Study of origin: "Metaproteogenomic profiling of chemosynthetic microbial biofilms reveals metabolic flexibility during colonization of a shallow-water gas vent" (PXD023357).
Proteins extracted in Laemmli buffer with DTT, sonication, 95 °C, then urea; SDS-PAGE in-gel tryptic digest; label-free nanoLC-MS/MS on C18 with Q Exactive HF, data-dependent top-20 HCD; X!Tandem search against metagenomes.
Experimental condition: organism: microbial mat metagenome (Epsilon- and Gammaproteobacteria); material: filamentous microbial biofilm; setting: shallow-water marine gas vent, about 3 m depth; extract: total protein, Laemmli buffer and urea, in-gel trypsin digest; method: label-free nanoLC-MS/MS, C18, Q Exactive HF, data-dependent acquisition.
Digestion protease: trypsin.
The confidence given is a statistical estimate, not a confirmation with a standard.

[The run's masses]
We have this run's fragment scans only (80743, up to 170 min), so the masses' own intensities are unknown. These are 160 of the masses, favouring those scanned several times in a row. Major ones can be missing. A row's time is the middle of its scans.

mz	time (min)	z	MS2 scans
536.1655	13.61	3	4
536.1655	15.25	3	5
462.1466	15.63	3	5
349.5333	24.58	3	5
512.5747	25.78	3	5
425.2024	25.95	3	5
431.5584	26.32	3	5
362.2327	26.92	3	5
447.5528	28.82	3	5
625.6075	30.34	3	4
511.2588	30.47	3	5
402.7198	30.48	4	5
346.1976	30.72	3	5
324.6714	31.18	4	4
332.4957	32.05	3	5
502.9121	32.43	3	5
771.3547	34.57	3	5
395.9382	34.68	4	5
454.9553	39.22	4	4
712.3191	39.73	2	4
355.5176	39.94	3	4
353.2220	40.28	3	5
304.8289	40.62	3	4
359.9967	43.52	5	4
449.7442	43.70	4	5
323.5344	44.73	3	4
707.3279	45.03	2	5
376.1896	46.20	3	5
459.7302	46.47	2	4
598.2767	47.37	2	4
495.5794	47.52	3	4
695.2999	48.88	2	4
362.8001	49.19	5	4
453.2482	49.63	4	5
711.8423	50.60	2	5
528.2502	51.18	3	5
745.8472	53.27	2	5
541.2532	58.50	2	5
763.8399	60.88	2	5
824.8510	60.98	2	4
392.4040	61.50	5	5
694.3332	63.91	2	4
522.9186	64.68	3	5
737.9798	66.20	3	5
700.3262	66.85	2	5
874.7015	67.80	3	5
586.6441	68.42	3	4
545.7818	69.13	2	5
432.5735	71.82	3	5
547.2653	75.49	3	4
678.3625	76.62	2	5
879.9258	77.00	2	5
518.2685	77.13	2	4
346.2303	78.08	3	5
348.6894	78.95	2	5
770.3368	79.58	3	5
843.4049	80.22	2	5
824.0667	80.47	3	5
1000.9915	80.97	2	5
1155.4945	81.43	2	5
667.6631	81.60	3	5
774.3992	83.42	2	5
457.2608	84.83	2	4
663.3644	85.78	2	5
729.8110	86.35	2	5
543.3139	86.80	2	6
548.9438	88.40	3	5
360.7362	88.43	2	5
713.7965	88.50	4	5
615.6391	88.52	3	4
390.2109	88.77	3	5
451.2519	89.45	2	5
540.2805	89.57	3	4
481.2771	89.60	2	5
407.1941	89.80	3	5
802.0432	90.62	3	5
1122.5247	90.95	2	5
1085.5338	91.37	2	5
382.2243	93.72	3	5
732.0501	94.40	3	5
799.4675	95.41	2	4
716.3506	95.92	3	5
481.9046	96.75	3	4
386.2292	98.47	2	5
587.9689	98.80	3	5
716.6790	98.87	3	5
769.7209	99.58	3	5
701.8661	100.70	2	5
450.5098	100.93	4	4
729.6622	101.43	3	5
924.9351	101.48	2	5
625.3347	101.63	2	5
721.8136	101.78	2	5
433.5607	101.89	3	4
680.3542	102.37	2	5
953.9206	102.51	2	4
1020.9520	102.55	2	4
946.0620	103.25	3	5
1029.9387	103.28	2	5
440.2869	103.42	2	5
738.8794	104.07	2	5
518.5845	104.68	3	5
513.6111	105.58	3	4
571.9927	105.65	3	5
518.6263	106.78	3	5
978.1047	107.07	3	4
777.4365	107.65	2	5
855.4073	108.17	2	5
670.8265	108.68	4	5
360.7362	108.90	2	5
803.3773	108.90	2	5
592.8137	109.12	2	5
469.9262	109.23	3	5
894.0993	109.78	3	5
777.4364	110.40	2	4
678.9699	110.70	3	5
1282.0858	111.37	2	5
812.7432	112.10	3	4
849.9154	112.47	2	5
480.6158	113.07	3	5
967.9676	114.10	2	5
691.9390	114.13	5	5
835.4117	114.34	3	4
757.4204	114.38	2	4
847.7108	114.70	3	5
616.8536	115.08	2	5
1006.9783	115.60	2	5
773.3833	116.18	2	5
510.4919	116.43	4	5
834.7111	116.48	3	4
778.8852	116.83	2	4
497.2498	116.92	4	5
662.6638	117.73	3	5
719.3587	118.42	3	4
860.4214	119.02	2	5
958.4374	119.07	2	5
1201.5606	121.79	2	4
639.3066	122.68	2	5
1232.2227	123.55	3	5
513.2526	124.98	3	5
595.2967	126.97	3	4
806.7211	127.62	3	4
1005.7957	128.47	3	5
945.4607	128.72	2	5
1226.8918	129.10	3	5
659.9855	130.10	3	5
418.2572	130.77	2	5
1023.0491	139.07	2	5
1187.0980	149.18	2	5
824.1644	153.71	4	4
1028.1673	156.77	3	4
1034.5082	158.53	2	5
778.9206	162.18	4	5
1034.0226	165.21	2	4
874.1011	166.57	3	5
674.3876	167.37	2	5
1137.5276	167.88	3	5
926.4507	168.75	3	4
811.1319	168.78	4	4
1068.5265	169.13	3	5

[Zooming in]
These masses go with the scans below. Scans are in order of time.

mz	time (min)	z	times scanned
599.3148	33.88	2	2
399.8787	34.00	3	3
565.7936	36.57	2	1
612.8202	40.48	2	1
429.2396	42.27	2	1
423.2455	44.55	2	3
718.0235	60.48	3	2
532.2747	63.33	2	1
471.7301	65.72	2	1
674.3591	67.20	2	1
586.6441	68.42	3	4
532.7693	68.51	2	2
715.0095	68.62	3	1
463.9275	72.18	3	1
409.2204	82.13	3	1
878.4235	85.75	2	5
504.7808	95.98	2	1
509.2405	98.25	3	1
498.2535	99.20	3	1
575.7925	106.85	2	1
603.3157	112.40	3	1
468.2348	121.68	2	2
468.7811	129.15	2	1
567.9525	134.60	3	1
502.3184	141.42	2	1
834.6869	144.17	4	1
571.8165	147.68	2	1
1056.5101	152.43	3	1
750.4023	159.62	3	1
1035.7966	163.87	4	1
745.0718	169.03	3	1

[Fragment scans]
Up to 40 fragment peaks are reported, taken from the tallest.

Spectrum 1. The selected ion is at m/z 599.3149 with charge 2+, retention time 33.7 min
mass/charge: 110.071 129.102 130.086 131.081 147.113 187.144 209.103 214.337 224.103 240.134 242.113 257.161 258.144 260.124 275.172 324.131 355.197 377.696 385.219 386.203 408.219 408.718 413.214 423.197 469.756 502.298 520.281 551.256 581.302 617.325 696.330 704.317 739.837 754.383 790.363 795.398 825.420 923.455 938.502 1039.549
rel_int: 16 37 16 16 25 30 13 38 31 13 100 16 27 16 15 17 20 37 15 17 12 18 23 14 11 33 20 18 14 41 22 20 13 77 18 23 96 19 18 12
Plausible peptides:
1. GTTIAHDVQQK (confidence 0.99)
Marked peaks: 110.071 (imm(H)), 129.102 (y1-H2O), 130.086 (y1-NH3), 131.081 (a2), 147.113 (y1), 209.103 (int(AH)), 242.113 (b3-H2O), 257.161 (y2-H2O), 258.144 (y2-NH3), 260.124 (b3), 275.172 (y2), 324.131 (int(AHD)), 355.197 (b4-H2O), 377.696 (y6^2), 385.219 (y3-H2O), 386.203 (y3-NH3), 413.214 (y7^2), 423.197 (int(AHDV)), 469.756 (y8^2), 502.298 (y4), 520.281 (y9^2), 581.302 (b6), 617.325 (y5), 696.330 (b7), 754.383 (y6), 795.398 (b8), 825.420 (y7), 923.455 (b9), 938.502 (y8), 1039.549 (y9)

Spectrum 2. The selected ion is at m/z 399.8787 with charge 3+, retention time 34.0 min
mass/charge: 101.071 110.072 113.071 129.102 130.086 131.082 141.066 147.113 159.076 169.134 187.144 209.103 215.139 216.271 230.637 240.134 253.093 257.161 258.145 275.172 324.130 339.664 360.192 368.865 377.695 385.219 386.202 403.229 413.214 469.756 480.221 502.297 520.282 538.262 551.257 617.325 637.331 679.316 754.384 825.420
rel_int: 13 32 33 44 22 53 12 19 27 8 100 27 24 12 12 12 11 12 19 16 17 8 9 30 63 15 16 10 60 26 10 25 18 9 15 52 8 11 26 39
Same neutral mass as scan 1, at another charge and at about the same time. Shared peaks include scan 1's y4, y5, y6, y6^2, y7, y7^2, y8^2 and y9^2.
Plausible peptides:
1. GTTIAHDVQQK (confidence 0.99)
Marked peaks: 101.071 (imm(Q)), 110.072 (imm(H)), 129.102 (y1-H2O), 130.086 (y1-NH3), 131.082 (a2), 141.066 (b2-H2O), 147.113 (y1), 159.076 (b2), 187.144 (int(TI-CO)), 209.103 (int(AH)), 215.139 (int(TI)), 253.093 (int(HD)), 257.161 (y2-H2O), 258.145 (y2-NH3), 275.172 (y2), 324.130 (int(AHD)), 339.664 (b7-H2O^2), 377.695 (y6^2), 385.219 (y3-H2O), 386.202 (y3-NH3), 403.229 (y3), 413.214 (y7^2), 469.756 (y8^2), 480.221 (int(HDVQ)), 502.297 (y4), 520.282 (y9^2), 617.325 (y5), 754.384 (y6), 825.420 (y7)

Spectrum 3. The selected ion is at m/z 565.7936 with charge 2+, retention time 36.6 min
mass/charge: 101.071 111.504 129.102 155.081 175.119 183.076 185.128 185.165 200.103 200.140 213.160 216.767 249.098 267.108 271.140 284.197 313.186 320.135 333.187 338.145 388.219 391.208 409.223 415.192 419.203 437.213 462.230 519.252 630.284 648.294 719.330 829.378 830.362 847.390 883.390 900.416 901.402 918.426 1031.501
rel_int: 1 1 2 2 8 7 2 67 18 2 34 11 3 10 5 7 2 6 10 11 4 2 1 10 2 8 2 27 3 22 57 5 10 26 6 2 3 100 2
Plausible peptides: none found

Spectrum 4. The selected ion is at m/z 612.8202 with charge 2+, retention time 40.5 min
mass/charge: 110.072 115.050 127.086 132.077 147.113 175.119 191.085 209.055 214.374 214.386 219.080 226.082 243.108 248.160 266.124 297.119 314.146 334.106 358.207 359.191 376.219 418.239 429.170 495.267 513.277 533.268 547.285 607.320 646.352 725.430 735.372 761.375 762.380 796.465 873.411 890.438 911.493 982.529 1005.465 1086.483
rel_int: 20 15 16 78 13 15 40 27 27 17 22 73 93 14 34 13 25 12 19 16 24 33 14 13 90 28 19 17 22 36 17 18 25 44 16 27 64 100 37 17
Plausible peptides:
1. NQADALVHQTK (confidence 0.99)
Marked peaks: 110.072 (imm(H)), 147.113 (y1), 226.082 (b2-NH3), 243.108 (b2), 248.160 (y2), 266.124 (int(HQ)), 297.119 (b3-NH3), 314.146 (b3), 358.207 (y3-H2O), 359.191 (y3-NH3), 376.219 (y3), 429.170 (b4), 495.267 (y4-H2O), 513.277 (y4), 547.285 (y10-NH3^2), 725.430 (y6), 796.465 (y7), 911.493 (y8), 982.529 (y9)

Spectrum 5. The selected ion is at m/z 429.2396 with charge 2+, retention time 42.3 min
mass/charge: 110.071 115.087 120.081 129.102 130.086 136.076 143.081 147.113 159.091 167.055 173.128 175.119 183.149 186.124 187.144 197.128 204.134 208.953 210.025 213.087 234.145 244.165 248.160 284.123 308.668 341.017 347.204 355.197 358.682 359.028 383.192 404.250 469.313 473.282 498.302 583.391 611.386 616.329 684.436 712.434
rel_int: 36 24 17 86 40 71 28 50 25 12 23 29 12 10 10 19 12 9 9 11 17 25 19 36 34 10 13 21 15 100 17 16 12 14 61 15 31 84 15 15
Plausible peptides:
1. AAVPDAVSK (confidence 0.85)
Marked peaks: 115.087 (a2), 129.102 (y1-H2O), 130.086 (y1-NH3), 143.081 (b2), 147.113 (y1), 234.145 (y2), 284.123 (int(PDA)), 308.668 (y6^2), 383.192 (int(AVPD)), 404.250 (y4), 616.329 (y6)

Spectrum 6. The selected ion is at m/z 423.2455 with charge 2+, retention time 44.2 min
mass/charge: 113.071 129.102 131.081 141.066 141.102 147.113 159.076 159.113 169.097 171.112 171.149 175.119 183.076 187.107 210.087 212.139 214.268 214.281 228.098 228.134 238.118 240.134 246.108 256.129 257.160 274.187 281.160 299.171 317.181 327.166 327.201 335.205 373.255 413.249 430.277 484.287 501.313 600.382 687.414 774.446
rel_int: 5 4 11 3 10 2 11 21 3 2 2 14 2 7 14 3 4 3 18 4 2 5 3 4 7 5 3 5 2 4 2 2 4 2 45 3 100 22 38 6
Plausible peptides:
1. ASSVAGVVR (confidence 0.99)
Marked peaks: 131.081 (a2), 141.066 (b2-H2O), 159.076 (b2), 159.113 (int(SV-CO)), 169.097 (int(SV-H2O)), 171.112 (int(VA)), 175.119 (y1), 187.107 (int(SV)), 228.098 (b3-H2O), 228.134 (int(VAG)), 246.108 (b3), 257.160 (y2-NH3), 274.187 (y2), 327.166 (b4-H2O), 327.201 (int(VAGV)), 335.205 (y7-H2O^2), 373.255 (y3), 413.249 (y4-NH3), 430.277 (y4), 484.287 (y5-NH3), 501.313 (y5), 600.382 (y6), 687.414 (y7), 774.446 (y8)

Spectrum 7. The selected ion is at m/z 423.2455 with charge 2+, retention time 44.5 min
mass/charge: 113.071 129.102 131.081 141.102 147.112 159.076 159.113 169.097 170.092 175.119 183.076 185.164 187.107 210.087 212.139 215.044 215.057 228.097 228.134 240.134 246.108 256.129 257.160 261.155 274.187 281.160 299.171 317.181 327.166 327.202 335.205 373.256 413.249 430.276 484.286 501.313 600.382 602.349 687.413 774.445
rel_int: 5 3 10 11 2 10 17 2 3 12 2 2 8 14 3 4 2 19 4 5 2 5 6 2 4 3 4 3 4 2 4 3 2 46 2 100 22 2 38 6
The same precursor as scan 6 and at about the same time. Shared peaks include scan 6's y1, y2, y3, y4, y5, y6, y7 and y8.
Plausible peptides:
1. ASSVAGVVR (confidence 0.99)
Marked peaks: 131.081 (a2), 159.076 (b2), 159.113 (int(SV-CO)), 169.097 (int(SV-H2O)), 175.119 (y1), 187.107 (int(SV)), 228.097 (b3-H2O), 228.134 (int(VAG)), 246.108 (b3), 257.160 (y2-NH3), 274.187 (y2), 327.166 (b4-H2O), 327.202 (int(VAGV)), 335.205 (y7-H2O^2), 373.256 (y3), 413.249 (y4-NH3), 430.276 (y4), 484.286 (y5-NH3), 501.313 (y5), 600.382 (y6), 687.413 (y7), 774.445 (y8)

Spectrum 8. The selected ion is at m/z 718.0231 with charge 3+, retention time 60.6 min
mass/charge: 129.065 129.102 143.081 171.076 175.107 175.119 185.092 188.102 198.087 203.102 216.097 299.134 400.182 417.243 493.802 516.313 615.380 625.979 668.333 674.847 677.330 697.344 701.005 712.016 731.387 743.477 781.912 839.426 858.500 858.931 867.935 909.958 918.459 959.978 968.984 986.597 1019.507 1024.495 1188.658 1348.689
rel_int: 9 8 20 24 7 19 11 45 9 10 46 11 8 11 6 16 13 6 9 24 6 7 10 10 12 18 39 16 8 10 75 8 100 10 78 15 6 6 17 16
Plausible peptides:
1. NTTTGDTLC(+57.02)SDKDKVVLER (confidence 0.99)
Marked peaks: 175.107 (int(TT-CO)), 175.119 (y1), 185.092 (int(TT-H2O)), 188.102 (a2), 198.087 (b2-H2O), 203.102 (int(TT)), 216.097 (b2), 299.134 (b3-H2O), 400.182 (b4-H2O), 417.243 (y3), 493.802 (y8^2), 516.313 (y4), 615.380 (y5), 674.847 (y11^2), 712.016 (precursor-H2O^3), 731.387 (y12^2), 743.477 (y6), 781.912 (y13^2), 839.426 (y14^2), 858.500 (y7), 858.931 (y15-H2O^2), 867.935 (y15^2), 918.459 (y16^2), 959.978 (y17-H2O^2), 968.984 (y17^2), 986.597 (y8), 1019.507 (y18^2), 1188.658 (y10), 1348.689 (y11)

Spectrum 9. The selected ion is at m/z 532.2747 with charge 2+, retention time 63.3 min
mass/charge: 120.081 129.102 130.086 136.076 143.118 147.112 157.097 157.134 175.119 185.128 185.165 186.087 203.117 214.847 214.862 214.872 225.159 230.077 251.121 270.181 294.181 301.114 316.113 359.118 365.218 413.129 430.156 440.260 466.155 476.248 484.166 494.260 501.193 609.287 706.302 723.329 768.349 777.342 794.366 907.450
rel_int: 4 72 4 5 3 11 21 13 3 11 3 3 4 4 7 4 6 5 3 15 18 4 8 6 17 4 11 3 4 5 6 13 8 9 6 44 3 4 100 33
Plausible peptides:
1. GVIANDEAFK (confidence 0.99)
Marked peaks: 120.081 (imm(F)), 129.102 (a2), 130.086 (y1-NH3), 147.112 (y1), 157.097 (b2), 157.134 (int(IA-CO)), 185.128 (int(IA)), 186.087 (int(AN)), 230.077 (int(ND)), 270.181 (b3), 294.181 (y2), 301.114 (int(AND)), 316.113 (int(DEA)), 359.118 (int(NDE)), 365.218 (y3), 430.156 (int(ANDE)), 476.248 (y4-H2O), 494.260 (y4), 609.287 (y5), 706.302 (y6-NH3), 723.329 (y6), 777.342 (y7-NH3), 794.366 (y7), 907.450 (y8)

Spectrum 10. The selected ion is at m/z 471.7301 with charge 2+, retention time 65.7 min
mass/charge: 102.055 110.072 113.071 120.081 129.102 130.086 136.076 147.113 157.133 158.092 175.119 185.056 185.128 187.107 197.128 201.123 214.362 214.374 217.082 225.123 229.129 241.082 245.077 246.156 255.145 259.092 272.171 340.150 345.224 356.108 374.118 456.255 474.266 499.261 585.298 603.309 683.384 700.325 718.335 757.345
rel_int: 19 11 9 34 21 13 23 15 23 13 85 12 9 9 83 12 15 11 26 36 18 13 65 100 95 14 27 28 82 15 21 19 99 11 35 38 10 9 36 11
Plausible peptides:
1. (-17.03)-QLDEEVAR (confidence 0.99)
Marked peaks: 102.055 (imm(E)), 158.092 (y1-NH3), 175.119 (y1), 197.128 (a2), 217.082 (int(DE-CO)), 225.123 (b2), 229.129 (y2-NH3), 241.082 (int(EE-H2O)), 245.077 (int(DE)), 246.156 (y2), 259.092 (int(EE)), 340.150 (b3), 345.224 (y3), 356.108 (int(DEE-H2O)), 374.118 (int(DEE)), 456.255 (y4-H2O), 474.266 (y4), 585.298 (y5-H2O), 603.309 (y5), 700.325 (y6-H2O), 718.335 (y6)

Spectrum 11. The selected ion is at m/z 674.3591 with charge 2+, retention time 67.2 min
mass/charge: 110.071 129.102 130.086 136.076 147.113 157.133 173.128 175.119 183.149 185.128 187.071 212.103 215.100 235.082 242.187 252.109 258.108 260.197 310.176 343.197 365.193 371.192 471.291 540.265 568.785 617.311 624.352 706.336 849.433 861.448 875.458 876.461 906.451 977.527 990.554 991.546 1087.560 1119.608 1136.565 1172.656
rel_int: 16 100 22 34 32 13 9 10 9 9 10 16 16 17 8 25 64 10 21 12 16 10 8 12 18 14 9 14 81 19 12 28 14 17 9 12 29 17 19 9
Plausible peptides:
1. ADALKPVVDEYK (confidence 0.99)
Marked peaks: 129.102 (y1-H2O), 130.086 (y1-NH3), 136.076 (imm(Y)), 147.113 (y1), 187.071 (b2), 258.108 (b3), 310.176 (y2), 343.197 (a4), 371.192 (b4), 540.265 (int(PVVDE)), 849.433 (y7), 977.527 (y8)

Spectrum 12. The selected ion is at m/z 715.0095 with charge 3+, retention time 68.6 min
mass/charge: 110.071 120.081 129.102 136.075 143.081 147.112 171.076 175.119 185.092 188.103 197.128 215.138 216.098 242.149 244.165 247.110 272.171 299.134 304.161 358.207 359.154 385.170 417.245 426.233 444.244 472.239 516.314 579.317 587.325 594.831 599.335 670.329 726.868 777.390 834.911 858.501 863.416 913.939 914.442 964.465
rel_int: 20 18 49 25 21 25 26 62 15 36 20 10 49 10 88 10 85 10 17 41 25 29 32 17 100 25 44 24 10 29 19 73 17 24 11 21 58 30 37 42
Against scan 8, the neutral mass is about 9.04 Da lighter. The peaks in common include scan 8's b2, y1, y3, y4 and y7. Moved by the same mass, divided by the ion's charge: scan 8's y11^2 to 670.329, y12^2 to 726.868, y13^2 to 777.390, y14^2 to 834.911, y15^2 to 863.416.
Plausible peptides:
1. NTTTGDTLC(+47.98)SDKDKVVLER (confidence 0.90)
Marked peaks: 175.119 (y1), 188.103 (a2), 197.128 (int(TL-H2O)), 215.138 (int(TL)), 216.098 (b2), 299.134 (b3-H2O), 304.161 (y2), 359.154 (int(DKD)), 417.245 (y3), 516.314 (y4), 594.831 (y10^2), 670.329 (y11^2), 726.868 (y12^2), 777.390 (y13^2), 834.911 (y14^2), 858.501 (y7), 863.416 (y15^2), 913.939 (y16^2), 914.442 (y16^2+i), 964.465 (y17^2)

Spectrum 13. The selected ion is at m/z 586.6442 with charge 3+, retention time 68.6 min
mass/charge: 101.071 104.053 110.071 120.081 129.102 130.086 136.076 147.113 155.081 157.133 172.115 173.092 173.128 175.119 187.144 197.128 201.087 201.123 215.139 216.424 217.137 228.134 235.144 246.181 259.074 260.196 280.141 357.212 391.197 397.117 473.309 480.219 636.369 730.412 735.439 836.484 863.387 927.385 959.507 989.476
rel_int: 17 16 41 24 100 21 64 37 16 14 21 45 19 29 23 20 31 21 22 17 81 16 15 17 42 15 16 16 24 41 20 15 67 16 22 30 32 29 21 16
Plausible peptides:
1. LKELGYDAHAVNEGLK isolated at M+1 (confidence 0.60)
Marked peaks: 110.071 (imm(H)), 129.102 (y1-H2O), 130.086 (y1-NH3), 136.076 (imm(Y)), 147.113 (y1), 260.196 (y2), 730.412 (y7)

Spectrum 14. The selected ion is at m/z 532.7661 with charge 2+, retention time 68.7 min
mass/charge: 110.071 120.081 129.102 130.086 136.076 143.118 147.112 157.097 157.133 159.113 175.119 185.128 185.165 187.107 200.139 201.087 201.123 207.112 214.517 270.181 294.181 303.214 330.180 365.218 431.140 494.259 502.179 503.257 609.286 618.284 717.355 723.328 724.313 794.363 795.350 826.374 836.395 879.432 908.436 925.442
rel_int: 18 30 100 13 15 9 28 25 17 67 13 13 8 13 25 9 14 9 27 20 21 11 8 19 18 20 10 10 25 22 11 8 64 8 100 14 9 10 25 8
Compared with scan 9, this peptide measures about 0.98 Da heavier. Recurring here: scan 9's b2, b3, y1, y2, y3, y4 and y5. Moved by the same mass: that scan's y6 to 724.313, y7 to 795.350, y8 to 908.436.
Plausible peptides:
1. GVIAN(+0.98)DEAFK (confidence 0.98)
Marked peaks: 120.081 (imm(F)), 129.102 (a2), 130.086 (y1-NH3), 147.112 (y1), 157.097 (b2), 157.133 (int(IA-CO)), 185.128 (int(IA)), 201.087 (int(EA)), 270.181 (b3), 294.181 (y2), 365.218 (y3), 431.140 (int(AN(+0.98)DE)), 494.259 (y4), 609.286 (y5), 724.313 (y6), 795.350 (y7), 908.436 (y8)

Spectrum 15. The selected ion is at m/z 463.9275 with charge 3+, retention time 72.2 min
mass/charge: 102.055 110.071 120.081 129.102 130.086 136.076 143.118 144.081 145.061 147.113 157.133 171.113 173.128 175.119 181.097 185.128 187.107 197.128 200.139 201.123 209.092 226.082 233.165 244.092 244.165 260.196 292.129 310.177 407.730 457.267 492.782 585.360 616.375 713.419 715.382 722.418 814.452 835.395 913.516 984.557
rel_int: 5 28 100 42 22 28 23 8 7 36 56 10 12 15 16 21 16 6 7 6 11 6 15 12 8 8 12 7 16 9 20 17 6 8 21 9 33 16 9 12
Plausible peptides:
1. SGFIAVVGRPNSGK isolated at M+1 (confidence 0.99)
Marked peaks: 120.081 (imm(F)), 129.102 (y1-H2O), 130.086 (y1-NH3), 143.118 (int(AV-CO)), 145.061 (b2), 147.113 (y1), 157.133 (int(IA-CO)), 171.113 (int(AV)), 185.128 (int(IA)), 187.107 (y2-NH3), 292.129 (b3), 407.730 (y8^2), 457.267 (y9^2), 492.782 (b10^2), 715.382 (y7), 814.452 (y8), 913.516 (y9), 984.557 (b10)

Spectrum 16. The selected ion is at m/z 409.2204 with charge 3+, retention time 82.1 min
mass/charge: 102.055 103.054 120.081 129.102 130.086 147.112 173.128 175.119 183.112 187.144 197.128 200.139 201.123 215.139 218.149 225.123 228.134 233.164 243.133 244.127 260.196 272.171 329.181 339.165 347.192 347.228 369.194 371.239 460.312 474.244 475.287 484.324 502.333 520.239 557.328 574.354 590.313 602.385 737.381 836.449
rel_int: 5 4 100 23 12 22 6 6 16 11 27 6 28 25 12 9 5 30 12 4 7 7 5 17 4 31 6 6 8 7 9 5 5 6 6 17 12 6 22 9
Plausible peptides:
1. FIEVFDKEAK (confidence 0.99)
Marked peaks: 102.055 (imm(E)), 120.081 (imm(F)), 129.102 (y1-H2O), 130.086 (y1-NH3), 147.112 (y1), 200.139 (y2-H2O), 201.123 (y2-NH3), 215.139 (int(IE-CO)), 218.149 (y2), 225.123 (int(IE-H2O)), 233.164 (a2), 243.133 (int(IE)), 244.127 (int(DK)), 329.181 (y3-H2O), 347.192 (y3), 369.194 (y6^2), 474.244 (y8-H2O^2), 475.287 (y4), 520.239 (int(FDKE)), 590.313 (y5), 737.381 (y6), 836.449 (y7)

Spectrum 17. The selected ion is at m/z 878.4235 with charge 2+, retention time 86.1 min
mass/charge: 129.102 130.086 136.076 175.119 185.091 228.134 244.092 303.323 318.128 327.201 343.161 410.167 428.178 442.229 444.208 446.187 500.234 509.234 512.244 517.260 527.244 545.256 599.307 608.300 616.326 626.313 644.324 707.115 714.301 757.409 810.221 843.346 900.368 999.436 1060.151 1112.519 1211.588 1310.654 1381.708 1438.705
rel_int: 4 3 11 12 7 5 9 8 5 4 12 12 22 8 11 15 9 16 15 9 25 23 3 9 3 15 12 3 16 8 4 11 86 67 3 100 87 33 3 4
Plausible peptides:
1. TTDGAVVIVGESDSYSR (confidence 0.99)
Marked peaks: 136.076 (imm(Y)), 175.119 (y1), 185.091 (b2-H2O), 228.134 (int(GAV)), 244.092 (int(DGA)), 318.128 (b3), 327.201 (int(GAVV)), 343.161 (int(DGAV)), 428.178 (b5-H2O), 446.187 (b5), 512.244 (y4), 517.260 (a6), 527.244 (b6-H2O), 545.256 (b6), 616.326 (a7), 626.313 (b7-H2O), 644.324 (b7), 714.301 (y6), 757.409 (b8), 843.346 (y7), 900.368 (y8), 999.436 (y9), 1112.519 (y10), 1211.588 (y11), 1310.654 (y12), 1438.705 (y14)

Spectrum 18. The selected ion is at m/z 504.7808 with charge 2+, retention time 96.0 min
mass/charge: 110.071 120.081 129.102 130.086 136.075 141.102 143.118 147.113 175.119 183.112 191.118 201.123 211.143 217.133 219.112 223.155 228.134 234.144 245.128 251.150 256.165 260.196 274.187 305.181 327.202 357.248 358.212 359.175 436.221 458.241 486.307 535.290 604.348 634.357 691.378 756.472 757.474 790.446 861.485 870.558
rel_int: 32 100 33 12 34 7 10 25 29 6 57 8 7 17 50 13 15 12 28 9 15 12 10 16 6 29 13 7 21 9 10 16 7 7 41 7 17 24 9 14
Plausible peptides:
1. FAVGVVMASK (confidence 0.99)
Marked peaks: 120.081 (imm(F)), 129.102 (y1-H2O), 130.086 (y1-NH3), 147.113 (y1), 191.118 (a2), 219.112 (b2), 228.134 (int(AVG)), 234.144 (y2), 256.165 (int(VGV)), 305.181 (y3), 327.202 (int(AVGV)), 436.221 (y4), 535.290 (y5), 634.357 (y6), 691.378 (y7), 790.446 (y8), 861.485 (y9)

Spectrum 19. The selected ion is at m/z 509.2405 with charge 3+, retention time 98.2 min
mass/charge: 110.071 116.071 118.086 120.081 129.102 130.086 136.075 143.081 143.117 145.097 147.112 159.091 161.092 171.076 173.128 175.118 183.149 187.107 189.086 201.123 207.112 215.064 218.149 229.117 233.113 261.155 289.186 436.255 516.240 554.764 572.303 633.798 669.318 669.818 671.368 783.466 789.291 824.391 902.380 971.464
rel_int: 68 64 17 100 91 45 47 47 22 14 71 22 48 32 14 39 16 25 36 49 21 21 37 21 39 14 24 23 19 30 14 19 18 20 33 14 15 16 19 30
Plausible peptides:
1. STAGTHFC(+57.02)DIFAAK (confidence 0.99)
Marked peaks: 110.071 (imm(H)), 120.081 (imm(F)), 129.102 (y1-H2O), 130.086 (y1-NH3), 143.081 (int(AA)), 145.097 (y3^2), 147.112 (y1), 161.092 (a2), 171.076 (b2-H2O), 189.086 (b2), 201.123 (y2-NH3), 218.149 (y2), 229.117 (int(DI)), 289.186 (y3), 436.255 (y4), 554.764 (y9^2), 633.798 (y11^2), 669.318 (y12^2), 669.818 (y12^2+i), 824.391 (y7), 971.464 (y8)

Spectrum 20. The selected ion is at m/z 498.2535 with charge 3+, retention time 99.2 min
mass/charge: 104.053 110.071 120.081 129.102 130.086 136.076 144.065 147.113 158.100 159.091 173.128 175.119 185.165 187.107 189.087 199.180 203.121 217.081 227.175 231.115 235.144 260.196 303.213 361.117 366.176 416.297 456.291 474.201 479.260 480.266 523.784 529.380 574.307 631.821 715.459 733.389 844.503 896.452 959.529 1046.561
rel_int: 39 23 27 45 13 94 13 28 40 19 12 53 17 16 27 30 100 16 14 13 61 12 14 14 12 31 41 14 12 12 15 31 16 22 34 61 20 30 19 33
Plausible peptides:
1. MVDTSDEWILKR (confidence 0.99)
Marked peaks: 104.053 (imm(M)), 159.091 (imm(W)), 175.119 (y1), 189.087 (int(TS)), 199.180 (int(IL-CO)), 203.121 (a2), 217.081 (int(DT)), 227.175 (int(IL)), 231.115 (b2), 303.213 (y2), 416.297 (y3), 480.266 (y7^2), 523.784 (y8^2), 529.380 (y4), 574.307 (y9^2), 631.821 (y10^2), 715.459 (y5), 844.503 (y6), 959.529 (y7), 1046.561 (y8)

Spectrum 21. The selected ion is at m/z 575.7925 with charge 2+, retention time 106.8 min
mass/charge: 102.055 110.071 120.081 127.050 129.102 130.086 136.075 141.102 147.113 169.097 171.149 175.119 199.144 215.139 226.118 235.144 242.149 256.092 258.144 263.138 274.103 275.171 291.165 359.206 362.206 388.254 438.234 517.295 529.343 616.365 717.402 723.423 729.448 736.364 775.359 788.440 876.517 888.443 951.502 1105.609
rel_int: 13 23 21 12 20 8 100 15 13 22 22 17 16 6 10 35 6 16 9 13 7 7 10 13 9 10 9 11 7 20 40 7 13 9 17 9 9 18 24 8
Plausible peptides:
1. VYLSSYFSGK (confidence 0.90)
Marked peaks: 120.081 (imm(F)), 129.102 (y1-H2O), 130.086 (y1-NH3), 136.075 (imm(Y)), 147.113 (y1), 235.144 (a2), 263.138 (b2), 291.165 (y3), 438.234 (y4), 775.359 (y7), 888.443 (y8)

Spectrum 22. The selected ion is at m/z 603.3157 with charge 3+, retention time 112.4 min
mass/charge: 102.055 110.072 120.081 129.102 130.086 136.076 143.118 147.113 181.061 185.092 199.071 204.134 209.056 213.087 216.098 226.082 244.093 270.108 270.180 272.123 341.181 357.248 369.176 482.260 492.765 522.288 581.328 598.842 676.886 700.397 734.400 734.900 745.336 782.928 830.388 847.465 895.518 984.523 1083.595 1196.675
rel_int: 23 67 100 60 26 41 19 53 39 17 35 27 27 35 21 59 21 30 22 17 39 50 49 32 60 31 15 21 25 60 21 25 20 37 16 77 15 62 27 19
Plausible peptides:
1. ENPDGVIVHFGGQTPLK (confidence 0.99)
Marked peaks: 102.055 (a1), 110.072 (imm(H)), 120.081 (imm(F)), 129.102 (y1-H2O), 130.086 (y1-NH3), 147.113 (y1), 185.092 (int(PD-CO)), 213.087 (int(PD)), 216.098 (a2), 226.082 (b2-H2O), 244.093 (b2), 270.108 (int(PDG)), 270.180 (int(GVI)), 272.123 (int(DGV)), 357.248 (y3), 369.176 (int(PDGV)), 482.260 (int(PDGVI)), 492.765 (y9^2), 522.288 (y15^3), 581.328 (int(PDGVIV)), 598.842 (y11^2), 676.886 (y13^2), 700.397 (y7), 734.400 (y14^2), 734.900 (y14^2+i), 782.928 (y15^2), 847.465 (y8), 984.523 (y9), 1083.595 (y10), 1196.675 (y11)

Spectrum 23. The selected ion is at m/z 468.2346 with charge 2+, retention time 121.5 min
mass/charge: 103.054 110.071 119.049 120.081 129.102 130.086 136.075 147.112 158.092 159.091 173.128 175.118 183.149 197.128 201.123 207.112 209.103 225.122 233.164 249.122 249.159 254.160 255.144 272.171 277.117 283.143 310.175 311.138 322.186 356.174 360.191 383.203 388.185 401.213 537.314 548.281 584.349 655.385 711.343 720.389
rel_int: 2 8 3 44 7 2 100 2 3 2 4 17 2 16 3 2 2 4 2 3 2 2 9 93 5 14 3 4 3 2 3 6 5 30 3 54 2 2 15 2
Plausible peptides:
1. (-17.03)-QLYFEPR (confidence 0.98)
Marked peaks: 120.081 (imm(F)), 136.075 (imm(Y)), 158.092 (y1-NH3), 175.118 (y1), 197.128 (a2), 207.112 (b2-H2O), 225.122 (b2), 249.122 (int(FE-CO)), 254.160 (y2-H2O), 255.144 (y2-NH3), 272.171 (y2), 277.117 (int(FE)), 283.143 (int(YF-CO)), 311.138 (int(YF)), 356.174 (y5^2), 360.191 (a3), 383.203 (y3-H2O), 388.185 (b3), 401.213 (y3), 548.281 (y4), 711.343 (y5)

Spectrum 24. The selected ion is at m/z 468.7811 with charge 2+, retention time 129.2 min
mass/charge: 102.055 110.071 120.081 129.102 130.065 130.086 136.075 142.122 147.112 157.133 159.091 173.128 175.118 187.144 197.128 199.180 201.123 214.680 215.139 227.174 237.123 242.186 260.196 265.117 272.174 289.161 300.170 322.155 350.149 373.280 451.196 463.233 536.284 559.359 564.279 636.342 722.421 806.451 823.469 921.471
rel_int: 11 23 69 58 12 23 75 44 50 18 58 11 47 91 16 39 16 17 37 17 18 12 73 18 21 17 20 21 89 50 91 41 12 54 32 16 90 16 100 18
Plausible peptides:
1. ITYWILK (confidence 0.95)
Marked peaks: 129.102 (y1-H2O), 130.086 (y1-NH3), 136.075 (imm(Y)), 147.112 (y1), 159.091 (imm(W)), 187.144 (a2), 197.128 (b2-H2O), 199.180 (int(IL-CO)), 215.139 (b2), 227.174 (int(IL)), 237.123 (int(TY-CO)), 242.186 (y2-H2O), 260.196 (y2), 265.117 (int(TY)), 272.174 (int(WI-CO)), 300.170 (int(WI)), 322.155 (int(YW-CO)), 350.149 (int(YW)), 373.280 (y3), 451.196 (int(TYW)), 463.233 (int(YWI)), 536.284 (a4), 559.359 (y4), 564.279 (b4), 722.421 (y5), 823.469 (y6)

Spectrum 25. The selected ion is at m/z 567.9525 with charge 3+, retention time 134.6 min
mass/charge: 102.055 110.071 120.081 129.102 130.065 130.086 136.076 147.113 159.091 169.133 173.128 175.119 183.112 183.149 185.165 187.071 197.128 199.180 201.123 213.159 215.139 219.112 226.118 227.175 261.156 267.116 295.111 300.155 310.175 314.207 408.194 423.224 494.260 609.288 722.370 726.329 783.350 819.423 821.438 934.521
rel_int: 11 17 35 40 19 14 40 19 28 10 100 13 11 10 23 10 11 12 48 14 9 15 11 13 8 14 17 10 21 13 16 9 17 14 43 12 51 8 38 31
Plausible peptides:
1. YMILLGEVGGTEEYK (confidence 0.45)
2. YMLLLGEVGGTEEYK (confidence 0.45)
Leucine and isoleucine cannot be told apart here.
Marked peaks (first sequence): 102.055 (imm(E)), 129.102 (y1-H2O), 130.086 (y1-NH3), 136.076 (imm(Y)), 147.113 (y1), 267.116 (a2), 295.111 (b2), 300.155 (int(LGE)), 310.175 (y2), 408.194 (b3), 726.329 (y6), 783.350 (y7)

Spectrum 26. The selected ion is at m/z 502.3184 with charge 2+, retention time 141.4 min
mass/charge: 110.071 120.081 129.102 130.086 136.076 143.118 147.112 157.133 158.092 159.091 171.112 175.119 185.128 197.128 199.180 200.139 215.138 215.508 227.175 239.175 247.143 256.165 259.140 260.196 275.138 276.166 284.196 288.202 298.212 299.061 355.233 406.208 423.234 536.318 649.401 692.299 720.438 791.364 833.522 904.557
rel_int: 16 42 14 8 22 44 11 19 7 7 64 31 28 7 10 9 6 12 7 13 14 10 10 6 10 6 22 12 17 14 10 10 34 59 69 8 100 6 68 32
Plausible peptides:
1. VALALLFTR (confidence 0.99)
Marked peaks: 120.081 (imm(F)), 143.118 (a2), 157.133 (int(AL-CO)), 158.092 (y1-NH3), 171.112 (b2), 175.119 (y1), 185.128 (int(AL)), 199.180 (int(LL-CO)), 227.175 (int(LL)), 256.165 (int(ALA)), 259.140 (y2-NH3), 276.166 (y2), 284.196 (b3), 298.212 (int(LAL)), 355.233 (b4), 406.208 (y3-NH3), 423.234 (y3), 536.318 (y4), 649.401 (y5), 720.438 (y6), 833.522 (y7), 904.557 (y8)

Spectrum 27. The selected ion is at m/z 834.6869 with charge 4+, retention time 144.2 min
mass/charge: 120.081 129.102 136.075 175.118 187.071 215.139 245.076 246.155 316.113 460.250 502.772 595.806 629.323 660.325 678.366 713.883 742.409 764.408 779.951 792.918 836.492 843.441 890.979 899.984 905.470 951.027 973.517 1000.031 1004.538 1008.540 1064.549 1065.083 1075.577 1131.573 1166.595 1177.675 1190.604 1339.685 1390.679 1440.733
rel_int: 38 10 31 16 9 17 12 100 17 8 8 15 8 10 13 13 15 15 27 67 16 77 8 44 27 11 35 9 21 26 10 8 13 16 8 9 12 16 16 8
Plausible peptides:
1. ITR(+14.02)EEVYVADEAFLTGTAAEITPIRDVDAR (confidence 0.25)
2. ITRE(+14.02)EVYVADEAFLTGTAAEITPIRDVDAR (confidence 0.25)
3. ITREE(+14.02)VYVADEAFLTGTAAEITPIRDVDAR (confidence 0.25)
Positional isomers that this scan does not fully resolve.
Marked peaks (first sequence): 120.081 (imm(F)), 136.075 (imm(Y)), 175.118 (y1), 187.071 (int(AD)), 215.139 (b2), 245.076 (int(DE)), 246.155 (y2), 316.113 (int(ADE)), 460.250 (y4), 502.772 (b8^2), 595.806 (b10^2), 660.325 (b11^2), 678.366 (y12^2), 713.883 (y13^2), 742.409 (b6), 764.408 (y14^2), 792.918 (y15^2), 843.441 (y16^2), 890.979 (y17-H2O^2), 899.984 (y17^2), 905.470 (b7), 973.517 (y18^2), 1000.031 (y19-H2O^2), 1004.538 (b8), 1064.549 (y20-H2O^2), 1075.577 (b9), 1166.595 (y22^2), 1190.604 (b10), 1390.679 (b12)

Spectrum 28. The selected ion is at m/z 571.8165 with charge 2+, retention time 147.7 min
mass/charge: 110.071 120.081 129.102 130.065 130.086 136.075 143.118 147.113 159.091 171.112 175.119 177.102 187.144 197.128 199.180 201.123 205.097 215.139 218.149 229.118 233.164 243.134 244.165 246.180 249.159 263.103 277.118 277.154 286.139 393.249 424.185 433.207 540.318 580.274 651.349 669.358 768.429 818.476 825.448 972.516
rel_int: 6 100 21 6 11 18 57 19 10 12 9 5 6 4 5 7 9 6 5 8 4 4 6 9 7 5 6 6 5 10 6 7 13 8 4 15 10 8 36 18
Plausible peptides:
1. GIFGVEFFVK (confidence 0.99)
Marked peaks: 120.081 (imm(F)), 129.102 (y1-H2O), 130.086 (y1-NH3), 143.118 (a2), 147.113 (y1), 171.112 (b2), 177.102 (int(FG-CO)), 201.123 (int(VE-CO)), 205.097 (int(FG)), 229.118 (int(VE)), 246.180 (y2), 277.118 (int(EF)), 286.139 (int(GVE)), 393.249 (y3), 424.185 (int(EFF)), 433.207 (int(FGVE)), 540.318 (y4), 651.349 (y5-H2O), 669.358 (y5), 768.429 (y6), 825.448 (y7), 972.516 (y8)

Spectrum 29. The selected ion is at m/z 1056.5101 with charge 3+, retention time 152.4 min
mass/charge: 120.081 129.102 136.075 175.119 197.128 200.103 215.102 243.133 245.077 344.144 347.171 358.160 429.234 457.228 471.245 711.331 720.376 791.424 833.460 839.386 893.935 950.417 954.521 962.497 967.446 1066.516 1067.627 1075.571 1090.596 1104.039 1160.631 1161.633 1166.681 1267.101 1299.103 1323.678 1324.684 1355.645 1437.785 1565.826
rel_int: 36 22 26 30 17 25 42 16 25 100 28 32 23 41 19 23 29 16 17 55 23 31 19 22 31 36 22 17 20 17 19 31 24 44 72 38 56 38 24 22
Plausible peptides: unassigned

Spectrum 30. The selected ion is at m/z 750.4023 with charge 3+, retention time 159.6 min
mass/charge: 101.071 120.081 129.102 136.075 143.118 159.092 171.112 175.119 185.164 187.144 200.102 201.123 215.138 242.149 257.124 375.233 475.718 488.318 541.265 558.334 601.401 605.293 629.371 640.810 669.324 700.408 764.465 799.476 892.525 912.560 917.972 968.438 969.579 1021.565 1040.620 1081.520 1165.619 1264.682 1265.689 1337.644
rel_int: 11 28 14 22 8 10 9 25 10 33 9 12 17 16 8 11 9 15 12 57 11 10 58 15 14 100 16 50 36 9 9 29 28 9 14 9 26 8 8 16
Plausible peptides:
1. ISGYM(+15.99)LESALQAGLVAAGVNIR (confidence 0.99)
Marked peaks: 101.071 (imm(Q)), 136.075 (imm(Y)), 143.118 (int(GL-CO)), 171.112 (int(GL)), 175.119 (y1), 200.102 (int(QA)), 201.123 (b2), 242.149 (int(LQ)), 257.124 (int(QAG)), 558.334 (y5), 629.371 (y6), 700.408 (y7), 799.476 (y8), 912.560 (y9), 968.438 (b9), 969.579 (y10), 1040.620 (y11), 1081.520 (b10), 1337.644 (b13)

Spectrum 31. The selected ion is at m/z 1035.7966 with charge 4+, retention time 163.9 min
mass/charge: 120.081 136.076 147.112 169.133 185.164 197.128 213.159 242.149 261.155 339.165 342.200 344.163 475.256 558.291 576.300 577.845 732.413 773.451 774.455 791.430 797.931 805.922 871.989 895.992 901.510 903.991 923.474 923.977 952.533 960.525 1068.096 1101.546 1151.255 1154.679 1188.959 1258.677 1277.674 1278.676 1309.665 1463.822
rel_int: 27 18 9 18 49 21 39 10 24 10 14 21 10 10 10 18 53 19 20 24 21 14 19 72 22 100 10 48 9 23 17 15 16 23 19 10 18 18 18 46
Plausible peptides:
1. VIESFLNSGNRPEWM(+15.99)MLTILPVMPPDLRPLVSLDGGK isolated at M+2 (confidence 0.40)
2. VIESFLNSGNRPEWMM(+15.99)LTILPVMPPDLRPLVSLDGGK isolated at M+2 (confidence 0.40)
3. VIESFLNSGNRPEWMMLTILPVM(+15.99)PPDLRPLVSLDGGK isolated at M+2 (confidence 0.05)
Positional isomers that this scan does not fully resolve.
Marked peaks (first sequence): 120.081 (imm(F)), 147.112 (y1), 169.133 (int(PV-CO)), 185.164 (a2), 197.128 (int(PV)), 213.159 (b2), 261.155 (y3), 342.200 (b3), 558.291 (b5-H2O), 576.300 (b5), 577.845 (y11^2), 732.413 (y14^2), 797.931 (y15^2), 895.992 (y17^2), 952.533 (y18^2), 1154.679 (y11), 1463.822 (y14)

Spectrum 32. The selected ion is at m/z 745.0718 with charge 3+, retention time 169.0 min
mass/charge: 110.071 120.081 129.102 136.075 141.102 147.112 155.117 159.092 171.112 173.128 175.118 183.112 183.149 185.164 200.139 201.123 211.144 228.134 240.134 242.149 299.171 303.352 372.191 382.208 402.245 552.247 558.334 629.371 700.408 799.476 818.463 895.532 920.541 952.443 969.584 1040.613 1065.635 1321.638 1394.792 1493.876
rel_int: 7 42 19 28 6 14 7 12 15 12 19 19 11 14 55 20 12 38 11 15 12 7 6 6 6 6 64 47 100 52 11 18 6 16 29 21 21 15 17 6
Relative to scan 30, this peptide measures about 15.99 Da lighter. Recurring here: that scan's b2, y1, y5, y6, y7, y8, y10 and y11. Shifted by that mass: scan 30's b9 to 952.443, b13 to 1321.638.
Plausible peptides:
1. ISGYMLESALQAGLVAAGVNIR (confidence 0.99)
Marked peaks: 136.075 (imm(Y)), 171.112 (int(GL)), 173.128 (a2), 175.118 (y1), 183.112 (b2-H2O), 200.139 (int(NI-CO)), 201.123 (b2), 228.134 (int(NI)), 240.134 (b3-H2O), 242.149 (int(LQ)), 299.171 (int(VAAG)), 402.245 (y3), 552.247 (b5), 558.334 (y5), 629.371 (y6), 700.408 (y7), 799.476 (y8), 895.532 (y9-NH3), 952.443 (b9), 969.584 (y10), 1040.613 (y11), 1321.638 (b13)

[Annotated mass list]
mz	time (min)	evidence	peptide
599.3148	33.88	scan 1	GTTIAHDVQQK
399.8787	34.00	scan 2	GTTIAHDVQQK
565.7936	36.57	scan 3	unlabelled
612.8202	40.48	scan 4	NQADALVHQTK
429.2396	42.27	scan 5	AAVPDAVSK
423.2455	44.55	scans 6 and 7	ASSVAGVVR
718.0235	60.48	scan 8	NTTTGDTLC(+57.02)SDKDKVVLER
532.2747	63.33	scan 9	GVIANDEAFK
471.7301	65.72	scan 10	(-17.03)-QLDEEVAR
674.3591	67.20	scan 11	ADALKPVVDEYK
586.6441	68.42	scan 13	LKELGYDAHAVNEGLK isolated at M+1 (uncertain)
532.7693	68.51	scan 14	GVIAN(+0.98)DEAFK
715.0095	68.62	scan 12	NTTTGDTLC(+47.98)SDKDKVVLER
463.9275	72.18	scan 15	SGFIAVVGRPNSGK isolated at M+1
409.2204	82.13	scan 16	FIEVFDKEAK
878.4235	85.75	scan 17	TTDGAVVIVGESDSYSR
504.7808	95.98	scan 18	FAVGVVMASK
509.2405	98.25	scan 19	STAGTHFC(+57.02)DIFAAK
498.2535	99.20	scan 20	MVDTSDEWILKR
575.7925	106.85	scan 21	VYLSSYFSGK
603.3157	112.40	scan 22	ENPDGVIVHFGGQTPLK
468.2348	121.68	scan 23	(-17.03)-QLYFEPR
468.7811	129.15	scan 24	ITYWILK
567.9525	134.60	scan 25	YMILLGEVGGTEEYK (I or L uncertain)
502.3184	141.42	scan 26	VALALLFTR
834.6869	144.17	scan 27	ITR(+14.02)EEVYVADEAFLTGTAAEITPIRDVDAR (only a guess)
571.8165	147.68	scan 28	GIFGVEFFVK
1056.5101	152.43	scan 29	unlabelled
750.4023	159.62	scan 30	ISGYM(+15.99)LESALQAGLVAAGVNIR
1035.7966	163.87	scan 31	VIESFLNSGNRPEWM(+15.99)MLTILPVMPPDLRPLVSLDGGK isolated at M+2 (only a guess)
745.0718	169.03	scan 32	ISGYMLESALQAGLVAAGVNIR